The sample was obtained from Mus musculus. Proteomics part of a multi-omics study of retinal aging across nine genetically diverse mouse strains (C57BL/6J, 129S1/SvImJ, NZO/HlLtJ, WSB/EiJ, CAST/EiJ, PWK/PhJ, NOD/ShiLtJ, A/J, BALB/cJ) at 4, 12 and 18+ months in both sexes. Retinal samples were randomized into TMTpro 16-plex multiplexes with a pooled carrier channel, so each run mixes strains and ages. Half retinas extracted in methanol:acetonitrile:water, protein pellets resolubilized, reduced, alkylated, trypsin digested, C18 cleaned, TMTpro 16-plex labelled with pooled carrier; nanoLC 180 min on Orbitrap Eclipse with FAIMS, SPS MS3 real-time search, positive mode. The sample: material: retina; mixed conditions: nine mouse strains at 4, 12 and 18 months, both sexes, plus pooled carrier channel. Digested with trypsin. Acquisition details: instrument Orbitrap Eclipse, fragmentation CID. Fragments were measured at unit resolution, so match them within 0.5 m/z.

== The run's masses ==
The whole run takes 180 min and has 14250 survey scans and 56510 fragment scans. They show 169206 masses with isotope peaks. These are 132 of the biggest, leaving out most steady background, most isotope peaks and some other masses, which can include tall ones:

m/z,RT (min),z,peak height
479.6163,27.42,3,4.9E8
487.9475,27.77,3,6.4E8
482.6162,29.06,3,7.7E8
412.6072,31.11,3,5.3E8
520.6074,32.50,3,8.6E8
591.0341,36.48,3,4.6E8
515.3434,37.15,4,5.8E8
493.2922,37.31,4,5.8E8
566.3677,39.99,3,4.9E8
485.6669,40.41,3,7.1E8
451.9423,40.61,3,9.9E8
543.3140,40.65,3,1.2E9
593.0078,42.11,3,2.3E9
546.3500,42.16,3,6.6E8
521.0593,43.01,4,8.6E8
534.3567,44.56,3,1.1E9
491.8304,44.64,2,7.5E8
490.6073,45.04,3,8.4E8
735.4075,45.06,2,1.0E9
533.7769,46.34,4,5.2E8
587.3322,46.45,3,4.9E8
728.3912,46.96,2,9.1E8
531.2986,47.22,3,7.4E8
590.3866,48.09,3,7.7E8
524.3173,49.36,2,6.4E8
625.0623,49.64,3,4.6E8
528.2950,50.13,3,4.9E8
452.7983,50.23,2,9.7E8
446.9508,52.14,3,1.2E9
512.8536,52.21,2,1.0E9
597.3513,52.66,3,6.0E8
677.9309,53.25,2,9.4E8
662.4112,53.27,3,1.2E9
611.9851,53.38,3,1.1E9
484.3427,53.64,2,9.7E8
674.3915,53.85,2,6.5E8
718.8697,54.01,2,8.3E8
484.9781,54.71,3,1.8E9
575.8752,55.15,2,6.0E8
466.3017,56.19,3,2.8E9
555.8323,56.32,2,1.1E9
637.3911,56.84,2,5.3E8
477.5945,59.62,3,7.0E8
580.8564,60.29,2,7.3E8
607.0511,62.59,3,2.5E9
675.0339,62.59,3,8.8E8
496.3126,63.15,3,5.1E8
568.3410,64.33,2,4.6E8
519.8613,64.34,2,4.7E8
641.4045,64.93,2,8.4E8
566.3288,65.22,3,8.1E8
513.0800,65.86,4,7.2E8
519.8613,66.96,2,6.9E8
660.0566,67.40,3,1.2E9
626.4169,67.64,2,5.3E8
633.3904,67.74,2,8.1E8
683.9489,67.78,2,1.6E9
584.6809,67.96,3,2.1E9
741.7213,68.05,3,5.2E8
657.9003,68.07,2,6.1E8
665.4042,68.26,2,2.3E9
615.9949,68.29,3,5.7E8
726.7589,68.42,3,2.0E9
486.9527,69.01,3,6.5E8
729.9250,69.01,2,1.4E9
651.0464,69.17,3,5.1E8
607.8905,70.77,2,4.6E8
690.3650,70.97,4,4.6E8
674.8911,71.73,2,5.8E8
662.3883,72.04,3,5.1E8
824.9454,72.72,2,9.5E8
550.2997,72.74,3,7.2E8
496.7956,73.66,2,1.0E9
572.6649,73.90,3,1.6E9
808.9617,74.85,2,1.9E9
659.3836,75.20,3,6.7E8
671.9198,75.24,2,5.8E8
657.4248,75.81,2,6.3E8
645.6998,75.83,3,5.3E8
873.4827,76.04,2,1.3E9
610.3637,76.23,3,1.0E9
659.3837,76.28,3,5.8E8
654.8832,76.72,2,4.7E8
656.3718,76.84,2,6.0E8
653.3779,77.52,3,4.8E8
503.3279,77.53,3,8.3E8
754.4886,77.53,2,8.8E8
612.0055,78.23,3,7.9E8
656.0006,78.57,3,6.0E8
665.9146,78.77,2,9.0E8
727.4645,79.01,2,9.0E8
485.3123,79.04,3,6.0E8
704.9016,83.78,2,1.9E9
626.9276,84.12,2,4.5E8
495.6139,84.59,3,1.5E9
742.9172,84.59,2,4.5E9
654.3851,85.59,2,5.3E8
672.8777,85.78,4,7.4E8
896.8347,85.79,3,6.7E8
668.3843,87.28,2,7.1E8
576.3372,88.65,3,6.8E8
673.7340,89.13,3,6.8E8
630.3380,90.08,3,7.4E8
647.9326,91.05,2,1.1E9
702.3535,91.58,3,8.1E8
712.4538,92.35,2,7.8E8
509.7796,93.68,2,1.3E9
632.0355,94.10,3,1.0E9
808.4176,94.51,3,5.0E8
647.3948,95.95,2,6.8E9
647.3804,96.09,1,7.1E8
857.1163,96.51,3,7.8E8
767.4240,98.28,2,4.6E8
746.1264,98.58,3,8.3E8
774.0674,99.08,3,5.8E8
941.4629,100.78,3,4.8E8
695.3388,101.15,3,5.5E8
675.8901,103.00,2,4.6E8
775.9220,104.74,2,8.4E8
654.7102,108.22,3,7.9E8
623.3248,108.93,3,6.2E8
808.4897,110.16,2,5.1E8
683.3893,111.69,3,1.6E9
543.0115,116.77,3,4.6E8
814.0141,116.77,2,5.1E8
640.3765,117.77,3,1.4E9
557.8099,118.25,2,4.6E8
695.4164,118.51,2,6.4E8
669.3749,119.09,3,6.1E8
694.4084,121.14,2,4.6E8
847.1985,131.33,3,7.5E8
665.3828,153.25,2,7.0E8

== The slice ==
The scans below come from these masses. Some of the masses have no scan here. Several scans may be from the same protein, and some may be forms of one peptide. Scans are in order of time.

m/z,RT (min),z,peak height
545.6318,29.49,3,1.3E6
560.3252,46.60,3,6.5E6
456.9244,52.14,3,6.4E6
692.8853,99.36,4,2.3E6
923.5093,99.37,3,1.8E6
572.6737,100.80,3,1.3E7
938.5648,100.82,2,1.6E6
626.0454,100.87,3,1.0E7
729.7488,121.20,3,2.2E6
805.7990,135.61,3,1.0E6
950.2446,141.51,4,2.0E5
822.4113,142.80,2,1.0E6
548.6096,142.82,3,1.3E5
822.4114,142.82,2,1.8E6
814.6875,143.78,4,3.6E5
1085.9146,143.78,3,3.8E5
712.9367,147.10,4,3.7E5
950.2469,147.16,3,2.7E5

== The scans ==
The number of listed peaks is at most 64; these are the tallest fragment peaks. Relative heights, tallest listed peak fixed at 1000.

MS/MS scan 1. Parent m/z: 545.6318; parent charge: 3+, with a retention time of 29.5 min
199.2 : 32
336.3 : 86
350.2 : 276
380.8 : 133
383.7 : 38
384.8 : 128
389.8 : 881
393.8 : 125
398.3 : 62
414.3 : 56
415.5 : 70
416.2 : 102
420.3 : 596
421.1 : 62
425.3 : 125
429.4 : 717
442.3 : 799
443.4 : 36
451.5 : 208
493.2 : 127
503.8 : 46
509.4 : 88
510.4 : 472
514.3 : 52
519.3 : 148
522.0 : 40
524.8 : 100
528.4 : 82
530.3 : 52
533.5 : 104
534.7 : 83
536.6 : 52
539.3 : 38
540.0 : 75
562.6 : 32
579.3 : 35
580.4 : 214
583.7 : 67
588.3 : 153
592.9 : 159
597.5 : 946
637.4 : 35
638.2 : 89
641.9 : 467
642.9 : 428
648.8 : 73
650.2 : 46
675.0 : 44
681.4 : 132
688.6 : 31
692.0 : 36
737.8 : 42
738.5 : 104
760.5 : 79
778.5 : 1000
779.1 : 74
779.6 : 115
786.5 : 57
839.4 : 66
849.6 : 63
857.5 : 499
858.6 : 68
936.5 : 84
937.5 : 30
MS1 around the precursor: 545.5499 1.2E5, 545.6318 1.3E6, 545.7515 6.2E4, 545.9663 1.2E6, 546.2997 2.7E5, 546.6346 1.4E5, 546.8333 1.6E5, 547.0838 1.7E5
First choice: [+304.2071]-HPC[+57.0215]SAPTEK[+304.2071] - high
From: Retinal-specific phospholipid-transporting ATPase ABCA4 (Abca4, O35600)
Annotation:
199.2 : 32 "?"
336.3 : 86 "?"
350.2 : 276 "b3^2+"
380.8 : 133 "y4-H2O^2+"
383.7 : 38 "?"
384.8 : 128 "b4-H2O^2+"
389.8 : 881 "y4^2+"
393.8 : 125 "b4^2+"
398.3 : 62 "?"
414.3 : 56 "a1"
415.5 : 70 "?"
416.2 : 102 "?"
420.3 : 596 "b5-H2O^2+"
421.1 : 62 "?"
425.3 : 125 "y5^2+"
429.4 : 717 "b5^2+"
442.3 : 799 "b1"
443.4 : 36 "b1 13C"
451.5 : 208 "y1"
493.2 : 127 "?"
503.8 : 46 "?"
509.4 : 88 "?"
510.4 : 472 "?"
514.3 : 52 "?"
519.3 : 148 "b7-H2O^2+"
522.0 : 40 "?"
524.8 : 100 "?"
528.4 : 82 "b7^2+"
530.3 : 52 "?"
533.5 : 104 "?"
534.7 : 83 "?"
536.6 : 52 "?"
539.3 : 38 "b2"
540.0 : 75 "?"
562.6 : 32 "?"
579.3 : 35 "?"
580.4 : 214 "y2"
583.7 : 67 "?"
588.3 : 153 "?"
592.9 : 159 "b8^2+"
597.5 : 946 "y8^2+"
637.4 : 35 "?"
638.2 : 89 "?"
641.9 : 467 "?"
642.9 : 428 "?"
648.8 : 73 "?"
650.2 : 46 "?"
675.0 : 44 "?"
681.4 : 132 "y3 or b3-H2O"
688.6 : 31 "?"
692.0 : 36 "?"
737.8 : 42 "?"
738.5 : 104 "?"
760.5 : 79 "y4-H2O"
778.5 : 1000 "y4"
779.1 : 74 "?"
779.6 : 115 "?"
786.5 : 57 "b4"
839.4 : 66 "b5-H2O"
849.6 : 63 "y5"
857.5 : 499 "b5"
858.6 : 68 "b5 13C"
936.5 : 84 "y6"
937.5 : 30 "y6 13C"

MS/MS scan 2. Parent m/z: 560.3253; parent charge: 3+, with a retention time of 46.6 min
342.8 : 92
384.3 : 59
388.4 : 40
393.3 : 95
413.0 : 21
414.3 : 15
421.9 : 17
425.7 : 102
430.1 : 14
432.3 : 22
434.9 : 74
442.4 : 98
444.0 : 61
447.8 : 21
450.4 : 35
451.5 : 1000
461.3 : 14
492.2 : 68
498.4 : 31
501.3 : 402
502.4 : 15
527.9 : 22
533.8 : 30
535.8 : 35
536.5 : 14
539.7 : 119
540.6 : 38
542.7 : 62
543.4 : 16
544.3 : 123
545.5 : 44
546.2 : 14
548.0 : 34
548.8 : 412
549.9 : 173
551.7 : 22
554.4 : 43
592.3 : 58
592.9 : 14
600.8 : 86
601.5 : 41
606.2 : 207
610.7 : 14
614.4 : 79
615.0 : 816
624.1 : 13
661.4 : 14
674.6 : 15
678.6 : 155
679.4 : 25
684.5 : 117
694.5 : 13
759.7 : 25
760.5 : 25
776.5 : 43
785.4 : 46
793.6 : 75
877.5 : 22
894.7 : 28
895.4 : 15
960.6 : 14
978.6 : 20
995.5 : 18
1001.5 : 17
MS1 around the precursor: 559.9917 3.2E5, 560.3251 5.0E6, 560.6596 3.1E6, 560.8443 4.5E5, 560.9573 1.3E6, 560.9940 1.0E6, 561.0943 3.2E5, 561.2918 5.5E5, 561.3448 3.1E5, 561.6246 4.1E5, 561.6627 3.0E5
First choice: [+304.2071]-HLETTDNIK[+304.2071] - high
From: Retinal-specific phospholipid-transporting ATPase ABCA4 (Abca4, O35600)
Annotation:
342.8 : 92 "b3^2+"
384.3 : 59 "?"
388.4 : 40 "?"
393.3 : 95 "b4^2+"
413.0 : 21 "?"
414.3 : 15 "?"
421.9 : 17 "?"
425.7 : 102 "?"
430.1 : 14 "?"
432.3 : 22 "?"
434.9 : 74 "?"
442.4 : 98 "b1"
444.0 : 61 "b5^2+"
447.8 : 21 "?"
450.4 : 35 "?"
451.5 : 1000 "y1"
461.3 : 14 "?"
492.2 : 68 "?"
498.4 : 31 "y6^2+"
501.3 : 402 "b6^2+"
502.4 : 15 "?"
527.9 : 22 "?"
533.8 : 30 "?"
535.8 : 35 "?"
536.5 : 14 "?"
539.7 : 119 "?"
540.6 : 38 "?"
542.7 : 62 "?"
543.4 : 16 "?"
544.3 : 123 "?"
545.5 : 44 "?"
546.2 : 14 "?"
548.0 : 34 "?"
548.8 : 412 "?"
549.9 : 173 "?"
551.7 : 22 "?"
554.4 : 43 "?"
592.3 : 58 "?"
592.9 : 14 "?"
600.8 : 86 "?"
601.5 : 41 "?"
606.2 : 207 "b8-H2O^2+ or b8-NH3^2+"
610.7 : 14 "?"
614.4 : 79 "?"
615.0 : 816 "b8^2+"
624.1 : 13 "?"
661.4 : 14 "?"
674.6 : 15 "?"
678.6 : 155 "y3"
679.4 : 25 "y3 13C"
684.5 : 117 "b3"
694.5 : 13 "?"
759.7 : 25 "?"
760.5 : 25 "?"
776.5 : 43 "y4-NH3"
785.4 : 46 "?"
793.6 : 75 "y4"
877.5 : 22 "?"
894.7 : 28 "y5"
895.4 : 15 "?"
960.6 : 14 "?"
978.6 : 20 "?"
995.5 : 18 "?"
1001.5 : 17 "?"

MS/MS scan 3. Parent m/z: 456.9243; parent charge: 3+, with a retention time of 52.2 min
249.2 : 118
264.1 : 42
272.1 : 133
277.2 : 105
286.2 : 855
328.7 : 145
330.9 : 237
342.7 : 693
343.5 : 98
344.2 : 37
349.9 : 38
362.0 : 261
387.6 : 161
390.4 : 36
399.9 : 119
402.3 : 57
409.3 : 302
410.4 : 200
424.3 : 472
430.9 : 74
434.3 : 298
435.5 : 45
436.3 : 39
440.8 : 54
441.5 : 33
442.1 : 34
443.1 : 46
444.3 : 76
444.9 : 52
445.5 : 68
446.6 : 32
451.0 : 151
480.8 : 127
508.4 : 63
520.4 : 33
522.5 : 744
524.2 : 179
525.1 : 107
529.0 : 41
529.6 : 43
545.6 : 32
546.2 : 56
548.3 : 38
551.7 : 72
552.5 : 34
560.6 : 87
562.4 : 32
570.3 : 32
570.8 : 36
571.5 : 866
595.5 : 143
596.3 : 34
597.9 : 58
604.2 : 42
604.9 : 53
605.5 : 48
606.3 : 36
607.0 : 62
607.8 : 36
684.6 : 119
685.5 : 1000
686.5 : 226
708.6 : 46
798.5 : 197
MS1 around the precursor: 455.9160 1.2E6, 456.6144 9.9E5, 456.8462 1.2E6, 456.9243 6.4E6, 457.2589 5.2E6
First choice: [+304.2071]-EHLYLYAR - high
From: Retinal-specific phospholipid-transporting ATPase ABCA4 (Abca4, O35600)
Annotation:
249.2 : 118 "?"
264.1 : 42 "?"
272.1 : 133 "?"
277.2 : 105 "?"
286.2 : 855 "b2^2+"
328.7 : 145 "?"
330.9 : 237 "?"
342.7 : 693 "?"
343.5 : 98 "y5^2+"
344.2 : 37 "?"
349.9 : 38 "?"
362.0 : 261 "?"
387.6 : 161 "?"
390.4 : 36 "?"
399.9 : 119 "y6^2+"
402.3 : 57 "?"
409.3 : 302 "y3"
410.4 : 200 "?"
424.3 : 472 "b4^2+"
430.9 : 74 "?"
434.3 : 298 "b1"
435.5 : 45 "b1 13C"
436.3 : 39 "?"
440.8 : 54 "?"
441.5 : 33 "?"
442.1 : 34 "?"
443.1 : 46 "?"
444.3 : 76 "?"
444.9 : 52 "?"
445.5 : 68 "?"
446.6 : 32 "?"
451.0 : 151 "prec-H2O^3+"
480.8 : 127 "b5^2+"
508.4 : 63 "?"
520.4 : 33 "?"
522.5 : 744 "y4"
524.2 : 179 "?"
525.1 : 107 "?"
529.0 : 41 "?"
529.6 : 43 "?"
545.6 : 32 "?"
546.2 : 56 "?"
548.3 : 38 "?"
551.7 : 72 "?"
552.5 : 34 "?"
560.6 : 87 "?"
562.4 : 32 "b6^2+"
570.3 : 32 "?"
570.8 : 36 "?"
571.5 : 866 "b2"
595.5 : 143 "?"
596.3 : 34 "?"
597.9 : 58 "b7^2+"
604.2 : 42 "?"
604.9 : 53 "?"
605.5 : 48 "?"
606.3 : 36 "?"
607.0 : 62 "?"
607.8 : 36 "?"
684.6 : 119 "b3"
685.5 : 1000 "y5"
686.5 : 226 "y5 13C"
708.6 : 46 "?"
798.5 : 197 "y6"

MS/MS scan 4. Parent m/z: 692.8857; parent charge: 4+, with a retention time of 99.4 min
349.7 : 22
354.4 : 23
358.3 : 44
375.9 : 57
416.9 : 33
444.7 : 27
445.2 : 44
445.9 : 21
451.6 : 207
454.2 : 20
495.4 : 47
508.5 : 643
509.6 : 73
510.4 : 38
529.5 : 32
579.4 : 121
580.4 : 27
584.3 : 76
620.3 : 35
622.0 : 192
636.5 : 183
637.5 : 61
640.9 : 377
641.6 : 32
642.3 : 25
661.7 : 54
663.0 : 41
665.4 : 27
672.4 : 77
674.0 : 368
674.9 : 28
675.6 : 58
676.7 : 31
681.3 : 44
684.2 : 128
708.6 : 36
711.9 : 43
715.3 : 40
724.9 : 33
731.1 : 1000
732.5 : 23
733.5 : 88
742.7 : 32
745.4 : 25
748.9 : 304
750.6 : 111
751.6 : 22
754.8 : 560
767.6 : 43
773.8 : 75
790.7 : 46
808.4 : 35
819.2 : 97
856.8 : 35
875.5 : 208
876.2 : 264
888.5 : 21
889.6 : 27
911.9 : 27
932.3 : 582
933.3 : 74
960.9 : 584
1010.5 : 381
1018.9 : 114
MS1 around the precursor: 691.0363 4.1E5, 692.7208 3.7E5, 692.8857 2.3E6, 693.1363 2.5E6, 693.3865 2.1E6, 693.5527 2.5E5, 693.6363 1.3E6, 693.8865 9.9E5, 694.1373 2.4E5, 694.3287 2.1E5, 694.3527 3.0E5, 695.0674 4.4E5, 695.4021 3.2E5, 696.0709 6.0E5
First choice: [+304.2071]-LC[+57.0215]VGVRPGEC[+57.0215]FGLLGVNGAGK[+304.2071] - high
From: Retinal-specific phospholipid-transporting ATPase ABCA4 (Abca4, O35600)
Annotation:
349.7 : 22 "?"
354.4 : 23 "?"
358.3 : 44 "?"
375.9 : 57 "?"
416.9 : 33 "?"
444.7 : 27 "?"
445.2 : 44 "?"
445.9 : 21 "?"
451.6 : 207 "y1"
454.2 : 20 "?"
495.4 : 47 "?"
508.5 : 643 "y2"
509.6 : 73 "y2 13C"
510.4 : 38 "?"
529.5 : 32 "?"
579.4 : 121 "y3"
580.4 : 27 "y3 13C"
584.3 : 76 "?"
620.3 : 35 "?"
622.0 : 192 "?"
636.5 : 183 "y4"
637.5 : 61 "y4 13C"
640.9 : 377 "?"
641.6 : 32 "?"
642.3 : 25 "?"
661.7 : 54 "?"
663.0 : 41 "?"
665.4 : 27 "?"
672.4 : 77 "?"
674.0 : 368 "?"
674.9 : 28 "?"
675.6 : 58 "?"
676.7 : 31 "?"
681.3 : 44 "?"
684.2 : 128 "?"
708.6 : 36 "?"
711.9 : 43 "?"
715.3 : 40 "?"
724.9 : 33 "?"
731.1 : 1000 "?"
732.5 : 23 "y5-H2O"
733.5 : 88 "y5-NH3"
742.7 : 32 "?"
745.4 : 25 "?"
748.9 : 304 "y12^2+"
750.6 : 111 "y5"
751.6 : 22 "y5 13C"
754.8 : 560 "?"
767.6 : 43 "?"
773.8 : 75 "?"
790.7 : 46 "?"
808.4 : 35 "?"
819.2 : 97 "b12^2+"
856.8 : 35 "?"
875.5 : 208 "b13^2+"
876.2 : 264 "?"
888.5 : 21 "?"
889.6 : 27 "y7-NH3"
911.9 : 27 "?"
932.3 : 582 "b14^2+"
933.3 : 74 "?"
960.9 : 584 "b15^2+"
1010.5 : 381 "b16^2+"
1018.9 : 114 "?"

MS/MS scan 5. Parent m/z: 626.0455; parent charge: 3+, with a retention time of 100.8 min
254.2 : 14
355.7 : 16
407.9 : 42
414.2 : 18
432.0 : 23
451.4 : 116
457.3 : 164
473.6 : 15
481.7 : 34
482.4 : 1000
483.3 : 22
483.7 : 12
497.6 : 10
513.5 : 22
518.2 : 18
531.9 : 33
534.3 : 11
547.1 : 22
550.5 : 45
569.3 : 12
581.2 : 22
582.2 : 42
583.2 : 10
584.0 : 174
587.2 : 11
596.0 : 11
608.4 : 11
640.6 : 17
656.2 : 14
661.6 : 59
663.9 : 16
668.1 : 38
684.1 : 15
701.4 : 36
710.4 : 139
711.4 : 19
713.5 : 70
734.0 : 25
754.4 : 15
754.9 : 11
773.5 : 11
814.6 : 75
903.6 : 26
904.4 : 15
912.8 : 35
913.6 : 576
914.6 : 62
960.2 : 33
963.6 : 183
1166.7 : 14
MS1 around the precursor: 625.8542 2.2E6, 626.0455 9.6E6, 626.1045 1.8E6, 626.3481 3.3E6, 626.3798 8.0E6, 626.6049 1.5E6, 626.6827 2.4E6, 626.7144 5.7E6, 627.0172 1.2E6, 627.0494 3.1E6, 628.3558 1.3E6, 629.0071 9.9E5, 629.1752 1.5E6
First choice: [+304.2071]-ELPGLVPGVC[+57.0215]VK[+304.2071] - high
From: Retinal-specific phospholipid-transporting ATPase ABCA4 (Abca4, O35600)
Annotation:
254.2 : 14 "?"
355.7 : 16 "?"
407.9 : 42 "?"
414.2 : 18 "?"
432.0 : 23 "?"
451.4 : 116 "y1"
457.3 : 164 "b6^2+"
473.6 : 15 "?"
481.7 : 34 "?"
482.4 : 1000 "y6^2+"
483.3 : 22 "?"
483.7 : 12 "?"
497.6 : 10 "?"
513.5 : 22 "?"
518.2 : 18 "?"
531.9 : 33 "y7^2+"
534.3 : 11 "?"
547.1 : 22 "?"
550.5 : 45 "y2"
569.3 : 12 "?"
581.2 : 22 "?"
582.2 : 42 "?"
583.2 : 10 "?"
584.0 : 174 "b9^2+"
587.2 : 11 "?"
596.0 : 11 "?"
608.4 : 11 "?"
640.6 : 17 "?"
656.2 : 14 "?"
661.6 : 59 "?"
663.9 : 16 "?"
668.1 : 38 "?"
684.1 : 15 "?"
701.4 : 36 "b4"
710.4 : 139 "y3"
711.4 : 19 "y3 13C"
713.5 : 70 "?"
734.0 : 25 "?"
754.4 : 15 "?"
754.9 : 11 "?"
773.5 : 11 "?"
814.6 : 75 "b5"
903.6 : 26 "?"
904.4 : 15 "?"
912.8 : 35 "?"
913.6 : 576 "b6"
914.6 : 62 "b6 13C"
960.2 : 33 "?"
963.6 : 183 "y6"
1166.7 : 14 "b9"

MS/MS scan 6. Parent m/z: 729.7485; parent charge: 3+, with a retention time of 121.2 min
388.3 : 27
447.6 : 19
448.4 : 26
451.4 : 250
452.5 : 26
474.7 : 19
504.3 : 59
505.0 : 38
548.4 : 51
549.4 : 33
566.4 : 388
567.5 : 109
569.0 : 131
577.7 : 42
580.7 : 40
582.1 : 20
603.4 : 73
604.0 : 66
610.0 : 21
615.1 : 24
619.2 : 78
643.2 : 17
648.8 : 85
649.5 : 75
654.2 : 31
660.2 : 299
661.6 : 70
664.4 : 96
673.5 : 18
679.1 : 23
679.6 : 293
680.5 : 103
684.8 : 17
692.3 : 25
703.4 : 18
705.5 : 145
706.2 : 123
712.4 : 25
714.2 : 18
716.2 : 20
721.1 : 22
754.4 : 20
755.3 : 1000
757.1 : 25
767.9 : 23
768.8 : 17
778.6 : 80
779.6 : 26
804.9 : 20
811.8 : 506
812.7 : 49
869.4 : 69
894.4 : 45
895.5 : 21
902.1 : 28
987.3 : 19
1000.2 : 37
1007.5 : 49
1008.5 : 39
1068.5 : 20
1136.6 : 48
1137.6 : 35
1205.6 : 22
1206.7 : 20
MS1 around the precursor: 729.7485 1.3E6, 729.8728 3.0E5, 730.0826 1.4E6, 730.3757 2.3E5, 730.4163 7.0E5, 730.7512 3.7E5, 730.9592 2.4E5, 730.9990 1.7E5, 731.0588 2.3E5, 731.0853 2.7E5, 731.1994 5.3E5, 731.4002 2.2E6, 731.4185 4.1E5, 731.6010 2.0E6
First choice: [+304.2071]-LANQYLEC[+57.0215]LVLDK[+304.2071] - high
From: Retinal-specific phospholipid-transporting ATPase ABCA4 (Abca4, O35600)
Annotation:
388.3 : 27 "?"
447.6 : 19 "?"
448.4 : 26 "?"
451.4 : 250 "y1"
452.5 : 26 "y1 13C"
474.7 : 19 "?"
504.3 : 59 "b6^2+"
505.0 : 38 "?"
548.4 : 51 "y2-H2O"
549.4 : 33 "?"
566.4 : 388 "y2"
567.5 : 109 "y2 13C"
569.0 : 131 "b7^2+"
577.7 : 42 "?"
580.7 : 40 "?"
582.1 : 20 "?"
603.4 : 73 "b3"
604.0 : 66 "?"
610.0 : 21 "?"
615.1 : 24 "?"
619.2 : 78 "?"
643.2 : 17 "?"
648.8 : 85 "b8^2+"
649.5 : 75 "?"
654.2 : 31 "?"
660.2 : 299 "?"
661.6 : 70 "?"
664.4 : 96 "?"
673.5 : 18 "?"
679.1 : 23 "?"
679.6 : 293 "y3"
680.5 : 103 "y3 13C"
684.8 : 17 "?"
692.3 : 25 "?"
703.4 : 18 "?"
705.5 : 145 "b9^2+"
706.2 : 123 "?"
712.4 : 25 "?"
714.2 : 18 "?"
716.2 : 20 "?"
721.1 : 22 "?"
754.4 : 20 "?"
755.3 : 1000 "b10^2+"
757.1 : 25 "?"
767.9 : 23 "?"
768.8 : 17 "?"
778.6 : 80 "y4"
779.6 : 26 "y4 13C"
804.9 : 20 "?"
811.8 : 506 "b11^2+"
812.7 : 49 "?"
869.4 : 69 "?"
894.4 : 45 "?"
895.5 : 21 "?"
902.1 : 28 "?"
987.3 : 19 "?"
1000.2 : 37 "?"
1007.5 : 49 "?"
1008.5 : 39 "?"
1068.5 : 20 "?"
1136.6 : 48 "b7"
1137.6 : 35 "b7 13C"
1205.6 : 22 "?"
1206.7 : 20 "?"

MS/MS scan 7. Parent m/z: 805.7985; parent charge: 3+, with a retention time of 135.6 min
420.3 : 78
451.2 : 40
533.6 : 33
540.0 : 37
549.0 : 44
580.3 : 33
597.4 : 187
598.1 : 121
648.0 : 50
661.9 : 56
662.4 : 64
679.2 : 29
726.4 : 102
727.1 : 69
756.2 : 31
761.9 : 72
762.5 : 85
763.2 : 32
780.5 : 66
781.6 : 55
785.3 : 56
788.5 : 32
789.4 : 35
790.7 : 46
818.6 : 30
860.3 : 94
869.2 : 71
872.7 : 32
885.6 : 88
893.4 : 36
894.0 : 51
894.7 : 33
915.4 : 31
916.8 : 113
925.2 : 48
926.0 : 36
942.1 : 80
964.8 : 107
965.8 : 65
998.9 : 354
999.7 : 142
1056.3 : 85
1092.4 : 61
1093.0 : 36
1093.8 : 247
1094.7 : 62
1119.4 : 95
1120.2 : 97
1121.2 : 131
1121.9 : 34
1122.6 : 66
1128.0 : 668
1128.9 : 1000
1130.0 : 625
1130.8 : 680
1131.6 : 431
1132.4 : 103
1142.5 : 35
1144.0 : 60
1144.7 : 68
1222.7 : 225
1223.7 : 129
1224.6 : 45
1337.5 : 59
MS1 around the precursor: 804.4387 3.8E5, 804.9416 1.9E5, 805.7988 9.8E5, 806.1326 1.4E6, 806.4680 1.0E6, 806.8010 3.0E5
First choice: [+304.2071]-DILK[+304.2071]DEEALTLFLMR - high
From: Retinal-specific phospholipid-transporting ATPase ABCA4 (Abca4, O35600)
Annotation:
420.3 : 78 "b1"
451.2 : 40 "?"
533.6 : 33 "b2"
540.0 : 37 "?"
549.0 : 44 "?"
580.3 : 33 "?"
597.4 : 187 "b5^2+"
598.1 : 121 "?"
648.0 : 50 "?"
661.9 : 56 "?"
662.4 : 64 "?"
679.2 : 29 "?"
726.4 : 102 "b7^2+"
727.1 : 69 "?"
756.2 : 31 "?"
761.9 : 72 "?"
762.5 : 85 "?"
763.2 : 32 "?"
780.5 : 66 "y6"
781.6 : 55 "?"
785.3 : 56 "?"
788.5 : 32 "?"
789.4 : 35 "?"
790.7 : 46 "?"
818.6 : 30 "b9^2+"
860.3 : 94 "b10-H2O^2+"
869.2 : 71 "b10^2+"
872.7 : 32 "?"
885.6 : 88 "y12^2+"
893.4 : 36 "?"
894.0 : 51 "?"
894.7 : 33 "?"
915.4 : 31 "?"
916.8 : 113 "b11-H2O^2+"
925.2 : 48 "?"
926.0 : 36 "?"
942.1 : 80 "y13^2+"
964.8 : 107 "y8"
965.8 : 65 "y8 13C"
998.9 : 354 "y14^2+"
999.7 : 142 "?"
1056.3 : 85 "?"
1092.4 : 61 "?"
1093.0 : 36 "?"
1093.8 : 247 "y9"
1094.7 : 62 "y9 13C"
1119.4 : 95 "?"
1120.2 : 97 "?"
1121.2 : 131 "b14^2+"
1121.9 : 34 "?"
1122.6 : 66 "?"
1128.0 : 668 "?"
1128.9 : 1000 "?"
1130.0 : 625 "?"
1130.8 : 680 "?"
1131.6 : 431 "?"
1132.4 : 103 "?"
1142.5 : 35 "?"
1144.0 : 60 "?"
1144.7 : 68 "?"
1222.7 : 225 "y10"
1223.7 : 129 "y10 13C"
1224.6 : 45 "?"
1337.5 : 59 "?"

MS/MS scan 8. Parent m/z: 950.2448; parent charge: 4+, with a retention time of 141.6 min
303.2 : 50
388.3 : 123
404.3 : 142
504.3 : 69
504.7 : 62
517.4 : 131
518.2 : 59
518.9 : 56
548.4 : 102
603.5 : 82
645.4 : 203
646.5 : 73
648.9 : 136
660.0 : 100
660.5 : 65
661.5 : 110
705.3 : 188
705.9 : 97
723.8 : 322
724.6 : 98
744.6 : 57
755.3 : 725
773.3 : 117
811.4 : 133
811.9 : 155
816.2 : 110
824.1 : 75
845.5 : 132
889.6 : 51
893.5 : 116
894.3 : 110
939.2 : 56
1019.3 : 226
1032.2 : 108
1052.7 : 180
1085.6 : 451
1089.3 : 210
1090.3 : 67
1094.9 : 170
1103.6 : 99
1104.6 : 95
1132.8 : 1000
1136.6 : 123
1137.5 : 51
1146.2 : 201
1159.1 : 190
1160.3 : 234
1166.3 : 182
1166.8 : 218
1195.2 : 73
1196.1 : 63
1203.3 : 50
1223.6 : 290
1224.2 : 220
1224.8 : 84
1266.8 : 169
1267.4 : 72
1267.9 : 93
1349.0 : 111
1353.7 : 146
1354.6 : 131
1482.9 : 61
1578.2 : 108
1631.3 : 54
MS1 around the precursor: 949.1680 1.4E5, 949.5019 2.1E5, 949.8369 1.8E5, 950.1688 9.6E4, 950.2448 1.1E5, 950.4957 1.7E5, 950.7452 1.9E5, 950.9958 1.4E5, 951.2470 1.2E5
Compared with scan 6, this peptide measures about 1610.73 Da heavier. Shared peaks include scan 6's b3, b6^2+, b7 and b10^2+.
First choice: [+304.2071]-LANQYLEC[+57.0215]LVLDK[+304.2071]FESYDDEVQLTQR - high
From: Retinal-specific phospholipid-transporting ATPase ABCA4 (Abca4, O35600)
Annotation:
303.2 : 50 "y2"
388.3 : 123 "?"
404.3 : 142 "y3"
504.3 : 69 "b6^2+"
504.7 : 62 "?"
517.4 : 131 "y4"
518.2 : 59 "y4 13C"
518.9 : 56 "?"
548.4 : 102 "?"
603.5 : 82 "b3"
645.4 : 203 "y5"
646.5 : 73 "y5 13C"
648.9 : 136 "?"
660.0 : 100 "?"
660.5 : 65 "?"
661.5 : 110 "?"
705.3 : 188 "?"
705.9 : 97 "?"
723.8 : 322 "?"
724.6 : 98 "?"
744.6 : 57 "y6"
755.3 : 725 "b10^2+"
773.3 : 117 "?"
811.4 : 133 "?"
811.9 : 155 "?"
816.2 : 110 "?"
824.1 : 75 "?"
845.5 : 132 "?"
889.6 : 51 "?"
893.5 : 116 "?"
894.3 : 110 "?"
939.2 : 56 "?"
1019.3 : 226 "?"
1032.2 : 108 "?"
1052.7 : 180 "?"
1085.6 : 451 "b13^2+"
1089.3 : 210 "y15^2+"
1090.3 : 67 "?"
1094.9 : 170 "?"
1103.6 : 99 "y9"
1104.6 : 95 "?"
1132.8 : 1000 "?"
1136.6 : 123 "b7"
1137.5 : 51 "b7 13C"
1146.2 : 201 "?"
1159.1 : 190 "b14^2+"
1160.3 : 234 "?"
1166.3 : 182 "?"
1166.8 : 218 "?"
1195.2 : 73 "y17^2+"
1196.1 : 63 "?"
1203.3 : 50 "?"
1223.6 : 290 "b15^2+"
1224.2 : 220 "?"
1224.8 : 84 "?"
1266.8 : 169 "y10 or b16^2+"
1267.4 : 72 "?"
1267.9 : 93 "?"
1349.0 : 111 "?"
1353.7 : 146 "y11"
1354.6 : 131 "y11 13C"
1482.9 : 61 "y12"
1578.2 : 108 "?"
1631.3 : 54 "?"

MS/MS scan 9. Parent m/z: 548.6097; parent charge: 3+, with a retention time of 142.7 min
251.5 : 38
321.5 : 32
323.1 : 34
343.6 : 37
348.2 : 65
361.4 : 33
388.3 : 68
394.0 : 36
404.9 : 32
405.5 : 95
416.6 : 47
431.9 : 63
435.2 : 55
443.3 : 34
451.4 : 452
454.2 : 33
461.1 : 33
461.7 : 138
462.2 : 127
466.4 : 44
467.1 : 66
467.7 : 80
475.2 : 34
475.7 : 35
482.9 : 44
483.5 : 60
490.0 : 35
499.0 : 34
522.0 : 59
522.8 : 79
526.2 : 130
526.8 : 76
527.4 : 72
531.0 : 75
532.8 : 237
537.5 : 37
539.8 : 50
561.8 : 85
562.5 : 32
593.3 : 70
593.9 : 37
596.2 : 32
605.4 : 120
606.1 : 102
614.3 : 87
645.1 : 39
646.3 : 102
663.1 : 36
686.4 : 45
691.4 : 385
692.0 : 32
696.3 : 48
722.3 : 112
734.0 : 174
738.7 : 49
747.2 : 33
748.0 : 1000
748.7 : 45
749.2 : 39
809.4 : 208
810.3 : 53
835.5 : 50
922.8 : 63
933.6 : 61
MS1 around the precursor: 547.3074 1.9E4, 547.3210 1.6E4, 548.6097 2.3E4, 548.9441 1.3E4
First choice: [+304.2071]-FDEILEASDGIM - fairly high
From: Pyruvate kinase PKM (Pkm, P52480)
Annotation:
251.5 : 38 "?"
321.5 : 32 "?"
323.1 : 34 "?"
343.6 : 37 "?"
348.2 : 65 "?"
361.4 : 33 "?"
388.3 : 68 "?"
394.0 : 36 "?"
404.9 : 32 "?"
405.5 : 95 "b4^2+"
416.6 : 47 "?"
431.9 : 63 "?"
435.2 : 55 "y4"
443.3 : 34 "?"
451.4 : 452 "?"
454.2 : 33 "?"
461.1 : 33 "?"
461.7 : 138 "?"
462.2 : 127 "?"
466.4 : 44 "?"
467.1 : 66 "?"
467.7 : 80 "?"
475.2 : 34 "?"
475.7 : 35 "?"
482.9 : 44 "?"
483.5 : 60 "?"
490.0 : 35 "?"
499.0 : 34 "?"
522.0 : 59 "?"
522.8 : 79 "?"
526.2 : 130 "b6^2+"
526.8 : 76 "?"
527.4 : 72 "?"
531.0 : 75 "?"
532.8 : 237 "?"
537.5 : 37 "?"
539.8 : 50 "?"
561.8 : 85 "b7^2+"
562.5 : 32 "?"
593.3 : 70 "y6"
593.9 : 37 "?"
596.2 : 32 "?"
605.4 : 120 "b8^2+"
606.1 : 102 "?"
614.3 : 87 "?"
645.1 : 39 "?"
646.3 : 102 "?"
663.1 : 36 "?"
686.4 : 45 "?"
691.4 : 385 "b10^2+"
692.0 : 32 "?"
696.3 : 48 "b3"
722.3 : 112 "y7"
734.0 : 174 "?"
738.7 : 49 "?"
747.2 : 33 "?"
748.0 : 1000 "b11^2+"
748.7 : 45 "?"
749.2 : 39 "?"
809.4 : 208 "b4"
810.3 : 53 "b4 13C"
835.5 : 50 "?"
922.8 : 63 "?"
933.6 : 61 "?"

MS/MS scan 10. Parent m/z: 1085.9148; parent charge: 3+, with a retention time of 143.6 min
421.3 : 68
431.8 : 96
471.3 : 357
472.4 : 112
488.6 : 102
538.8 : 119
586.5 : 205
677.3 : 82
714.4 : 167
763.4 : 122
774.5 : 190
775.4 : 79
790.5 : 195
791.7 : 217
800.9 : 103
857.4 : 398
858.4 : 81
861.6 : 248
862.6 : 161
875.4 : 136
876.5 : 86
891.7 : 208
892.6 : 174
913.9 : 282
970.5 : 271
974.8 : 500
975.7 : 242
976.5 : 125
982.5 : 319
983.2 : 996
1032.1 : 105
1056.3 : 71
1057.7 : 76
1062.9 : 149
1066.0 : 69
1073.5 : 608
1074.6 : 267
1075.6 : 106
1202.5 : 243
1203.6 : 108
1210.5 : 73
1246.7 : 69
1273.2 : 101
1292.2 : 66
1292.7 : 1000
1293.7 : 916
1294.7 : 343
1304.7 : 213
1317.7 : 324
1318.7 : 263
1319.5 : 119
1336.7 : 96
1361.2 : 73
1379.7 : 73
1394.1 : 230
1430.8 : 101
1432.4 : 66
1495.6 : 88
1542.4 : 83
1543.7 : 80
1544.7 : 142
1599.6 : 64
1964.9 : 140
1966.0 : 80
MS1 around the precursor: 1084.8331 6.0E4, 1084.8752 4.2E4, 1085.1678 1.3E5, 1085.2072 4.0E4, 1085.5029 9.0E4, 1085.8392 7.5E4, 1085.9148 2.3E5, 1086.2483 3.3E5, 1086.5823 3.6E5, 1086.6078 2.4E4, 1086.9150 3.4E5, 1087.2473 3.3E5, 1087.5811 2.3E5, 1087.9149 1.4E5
First choice: [+304.2071]-LSTAIALTGC[+57.0215]PPLLLLDEPTTGMDPQAR - high
From: Retinal-specific phospholipid-transporting ATPase ABCA4 (Abca4, O35600)
Annotation:
421.3 : 68 "?"
431.8 : 96 "?"
471.3 : 357 "y4"
472.4 : 112 "y4 13C"
488.6 : 102 "?"
538.8 : 119 "?"
586.5 : 205 "y5"
677.3 : 82 "b4"
714.4 : 167 "?"
763.4 : 122 "y14-H2O^2+"
774.5 : 190 "y7"
775.4 : 79 "y7 13C"
790.5 : 195 "b5"
791.7 : 217 "?"
800.9 : 103 "?"
857.4 : 398 "b14^2+"
858.4 : 81 "?"
861.6 : 248 "b6"
862.6 : 161 "b6 13C"
875.4 : 136 "y8"
876.5 : 86 "y8 13C"
891.7 : 208 "?"
892.6 : 174 "?"
913.9 : 282 "b15^2+"
970.5 : 271 "b16^2+"
974.8 : 500 "b7"
975.7 : 242 "b7 13C"
976.5 : 125 "?"
982.5 : 319 "y18^2+"
983.2 : 996 "?"
1032.1 : 105 "?"
1056.3 : 71 "?"
1057.7 : 76 "b8-H2O"
1062.9 : 149 "y19^2+"
1066.0 : 69 "?"
1073.5 : 608 "y10"
1074.6 : 267 "y10 13C"
1075.6 : 106 "?"
1202.5 : 243 "y11"
1203.6 : 108 "y11 13C"
1210.5 : 73 "?"
1246.7 : 69 "?"
1273.2 : 101 "?"
1292.2 : 66 "?"
1292.7 : 1000 "b10"
1293.7 : 916 "b10 13C"
1294.7 : 343 "?"
1304.7 : 213 "?"
1317.7 : 324 "y12"
1318.7 : 263 "y12 13C"
1319.5 : 119 "?"
1336.7 : 96 "?"
1361.2 : 73 "?"
1379.7 : 73 "?"
1394.1 : 230 "?"
1430.8 : 101 "y13"
1432.4 : 66 "?"
1495.6 : 88 "?"
1542.4 : 83 "?"
1543.7 : 80 "?"
1544.7 : 142 "?"
1599.6 : 64 "?"
1964.9 : 140 "?"
1966.0 : 80 "?"

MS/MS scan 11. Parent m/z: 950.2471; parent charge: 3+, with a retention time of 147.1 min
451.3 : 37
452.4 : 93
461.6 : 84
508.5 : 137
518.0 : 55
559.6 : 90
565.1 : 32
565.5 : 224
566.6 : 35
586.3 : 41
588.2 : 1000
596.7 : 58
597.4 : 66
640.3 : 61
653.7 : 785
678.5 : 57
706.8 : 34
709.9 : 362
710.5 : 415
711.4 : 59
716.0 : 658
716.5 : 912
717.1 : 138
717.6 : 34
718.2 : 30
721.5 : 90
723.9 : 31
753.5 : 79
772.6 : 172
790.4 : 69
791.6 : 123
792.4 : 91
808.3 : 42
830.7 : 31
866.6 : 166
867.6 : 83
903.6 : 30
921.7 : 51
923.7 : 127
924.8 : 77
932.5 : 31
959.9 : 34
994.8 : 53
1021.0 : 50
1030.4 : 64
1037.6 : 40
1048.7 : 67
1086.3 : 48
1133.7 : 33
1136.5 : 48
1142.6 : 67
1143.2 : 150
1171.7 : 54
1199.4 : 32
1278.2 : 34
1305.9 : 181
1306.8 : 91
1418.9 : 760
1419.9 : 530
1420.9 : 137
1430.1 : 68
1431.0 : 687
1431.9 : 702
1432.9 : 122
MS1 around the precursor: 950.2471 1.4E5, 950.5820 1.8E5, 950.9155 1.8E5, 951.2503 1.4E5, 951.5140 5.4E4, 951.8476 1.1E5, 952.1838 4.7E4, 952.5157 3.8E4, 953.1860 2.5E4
First choice: [+304.2071]-TTTLSILTGLLPPTSGTVLIGGK[+304.2071] - high
From: Retinal-specific phospholipid-transporting ATPase ABCA4 (Abca4, O35600)
Annotation:
451.3 : 37 "y1"
452.4 : 93 "?"
461.6 : 84 "b6^2+"
508.5 : 137 "y2"
518.0 : 55 "?"
559.6 : 90 "?"
565.1 : 32 "?"
565.5 : 224 "y3"
566.6 : 35 "y3 13C"
586.3 : 41 "?"
588.2 : 1000 "?"
596.7 : 58 "?"
597.4 : 66 "?"
640.3 : 61 "?"
653.7 : 785 "b10^2+"
678.5 : 57 "y4"
706.8 : 34 "?"
709.9 : 362 "b11^2+"
710.5 : 415 "?"
711.4 : 59 "?"
716.0 : 658 "y12^2+"
716.5 : 912 "?"
717.1 : 138 "?"
717.6 : 34 "?"
718.2 : 30 "?"
721.5 : 90 "b4"
723.9 : 31 "?"
753.5 : 79 "?"
772.6 : 172 "y13^2+"
790.4 : 69 "?"
791.6 : 123 "y5"
792.4 : 91 "?"
808.3 : 42 "?"
830.7 : 31 "?"
866.6 : 166 "?"
867.6 : 83 "?"
903.6 : 30 "b6-H2O"
921.7 : 51 "b6"
923.7 : 127 "?"
924.8 : 77 "?"
932.5 : 31 "?"
959.9 : 34 "?"
994.8 : 53 "?"
1021.0 : 50 "?"
1030.4 : 64 "?"
1037.6 : 40 "?"
1048.7 : 67 "y8"
1086.3 : 48 "b19^2+"
1133.7 : 33 "?"
1136.5 : 48 "?"
1142.6 : 67 "?"
1143.2 : 150 "b20^2+"
1171.7 : 54 "?"
1199.4 : 32 "?"
1278.2 : 34 "?"
1305.9 : 181 "b10"
1306.8 : 91 "b10 13C"
1418.9 : 760 "b11"
1419.9 : 530 "b11 13C"
1420.9 : 137 "?"
1430.1 : 68 "?"
1431.0 : 687 "y12"
1431.9 : 702 "y12 13C"
1432.9 : 122 "?"

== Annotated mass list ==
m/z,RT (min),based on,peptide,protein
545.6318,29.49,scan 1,[+304.2071]-HPC[+57.0215]SAPTEK[+304.2071],Abca4
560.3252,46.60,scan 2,[+304.2071]-HLETTDNIK[+304.2071],Abca4
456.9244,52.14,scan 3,[+304.2071]-EHLYLYAR,Abca4
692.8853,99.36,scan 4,[+304.2071]-LC[+57.0215]VGVRPGEC[+57.0215]FGLLGVNGAGK[+304.2071],Abca4
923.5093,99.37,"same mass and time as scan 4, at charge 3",[+304.2071]-LC[+57.0215]VGVRPGEC[+57.0215]FGLLGVNGAGK[+304.2071],Abca4
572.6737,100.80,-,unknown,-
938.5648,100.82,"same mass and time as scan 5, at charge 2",[+304.2071]-ELPGLVPGVC[+57.0215]VK[+304.2071],Abca4
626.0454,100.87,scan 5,[+304.2071]-ELPGLVPGVC[+57.0215]VK[+304.2071],Abca4
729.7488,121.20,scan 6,[+304.2071]-LANQYLEC[+57.0215]LVLDK[+304.2071],Abca4
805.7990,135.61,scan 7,[+304.2071]-DILK[+304.2071]DEEALTLFLMR,Abca4
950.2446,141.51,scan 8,[+304.2071]-LANQYLEC[+57.0215]LVLDK[+304.2071]FESYDDEVQLTQR,Abca4
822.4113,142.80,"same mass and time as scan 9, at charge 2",[+304.2071]-FDEILEASDGIM,Pkm
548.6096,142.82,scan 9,[+304.2071]-FDEILEASDGIM,Pkm
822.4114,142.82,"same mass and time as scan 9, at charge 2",[+304.2071]-FDEILEASDGIM,Pkm
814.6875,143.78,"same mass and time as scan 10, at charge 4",[+304.2071]-LSTAIALTGC[+57.0215]PPLLLLDEPTTGMDPQAR,Abca4
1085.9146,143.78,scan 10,[+304.2071]-LSTAIALTGC[+57.0215]PPLLLLDEPTTGMDPQAR,Abca4
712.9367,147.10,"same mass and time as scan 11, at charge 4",[+304.2071]-TTTLSILTGLLPPTSGTVLIGGK[+304.2071],Abca4
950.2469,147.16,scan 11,[+304.2071]-TTTLSILTGLLPPTSGTVLIGGK[+304.2071],Abca4

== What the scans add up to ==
- Scans 1, 2, 3, 4, 5, 6, 7, 8, 10 and 11: 10 peptides of Retinal-specific phospholipid-transporting ATPase ABCA4 (Abca4, O35600). These scans cover residues 155-169, 512-537, 921-932, 970-992, 1301-1309, 1607-1615, 1957-1977, 2030-2037 and 2078-2105 of its 2310 residues.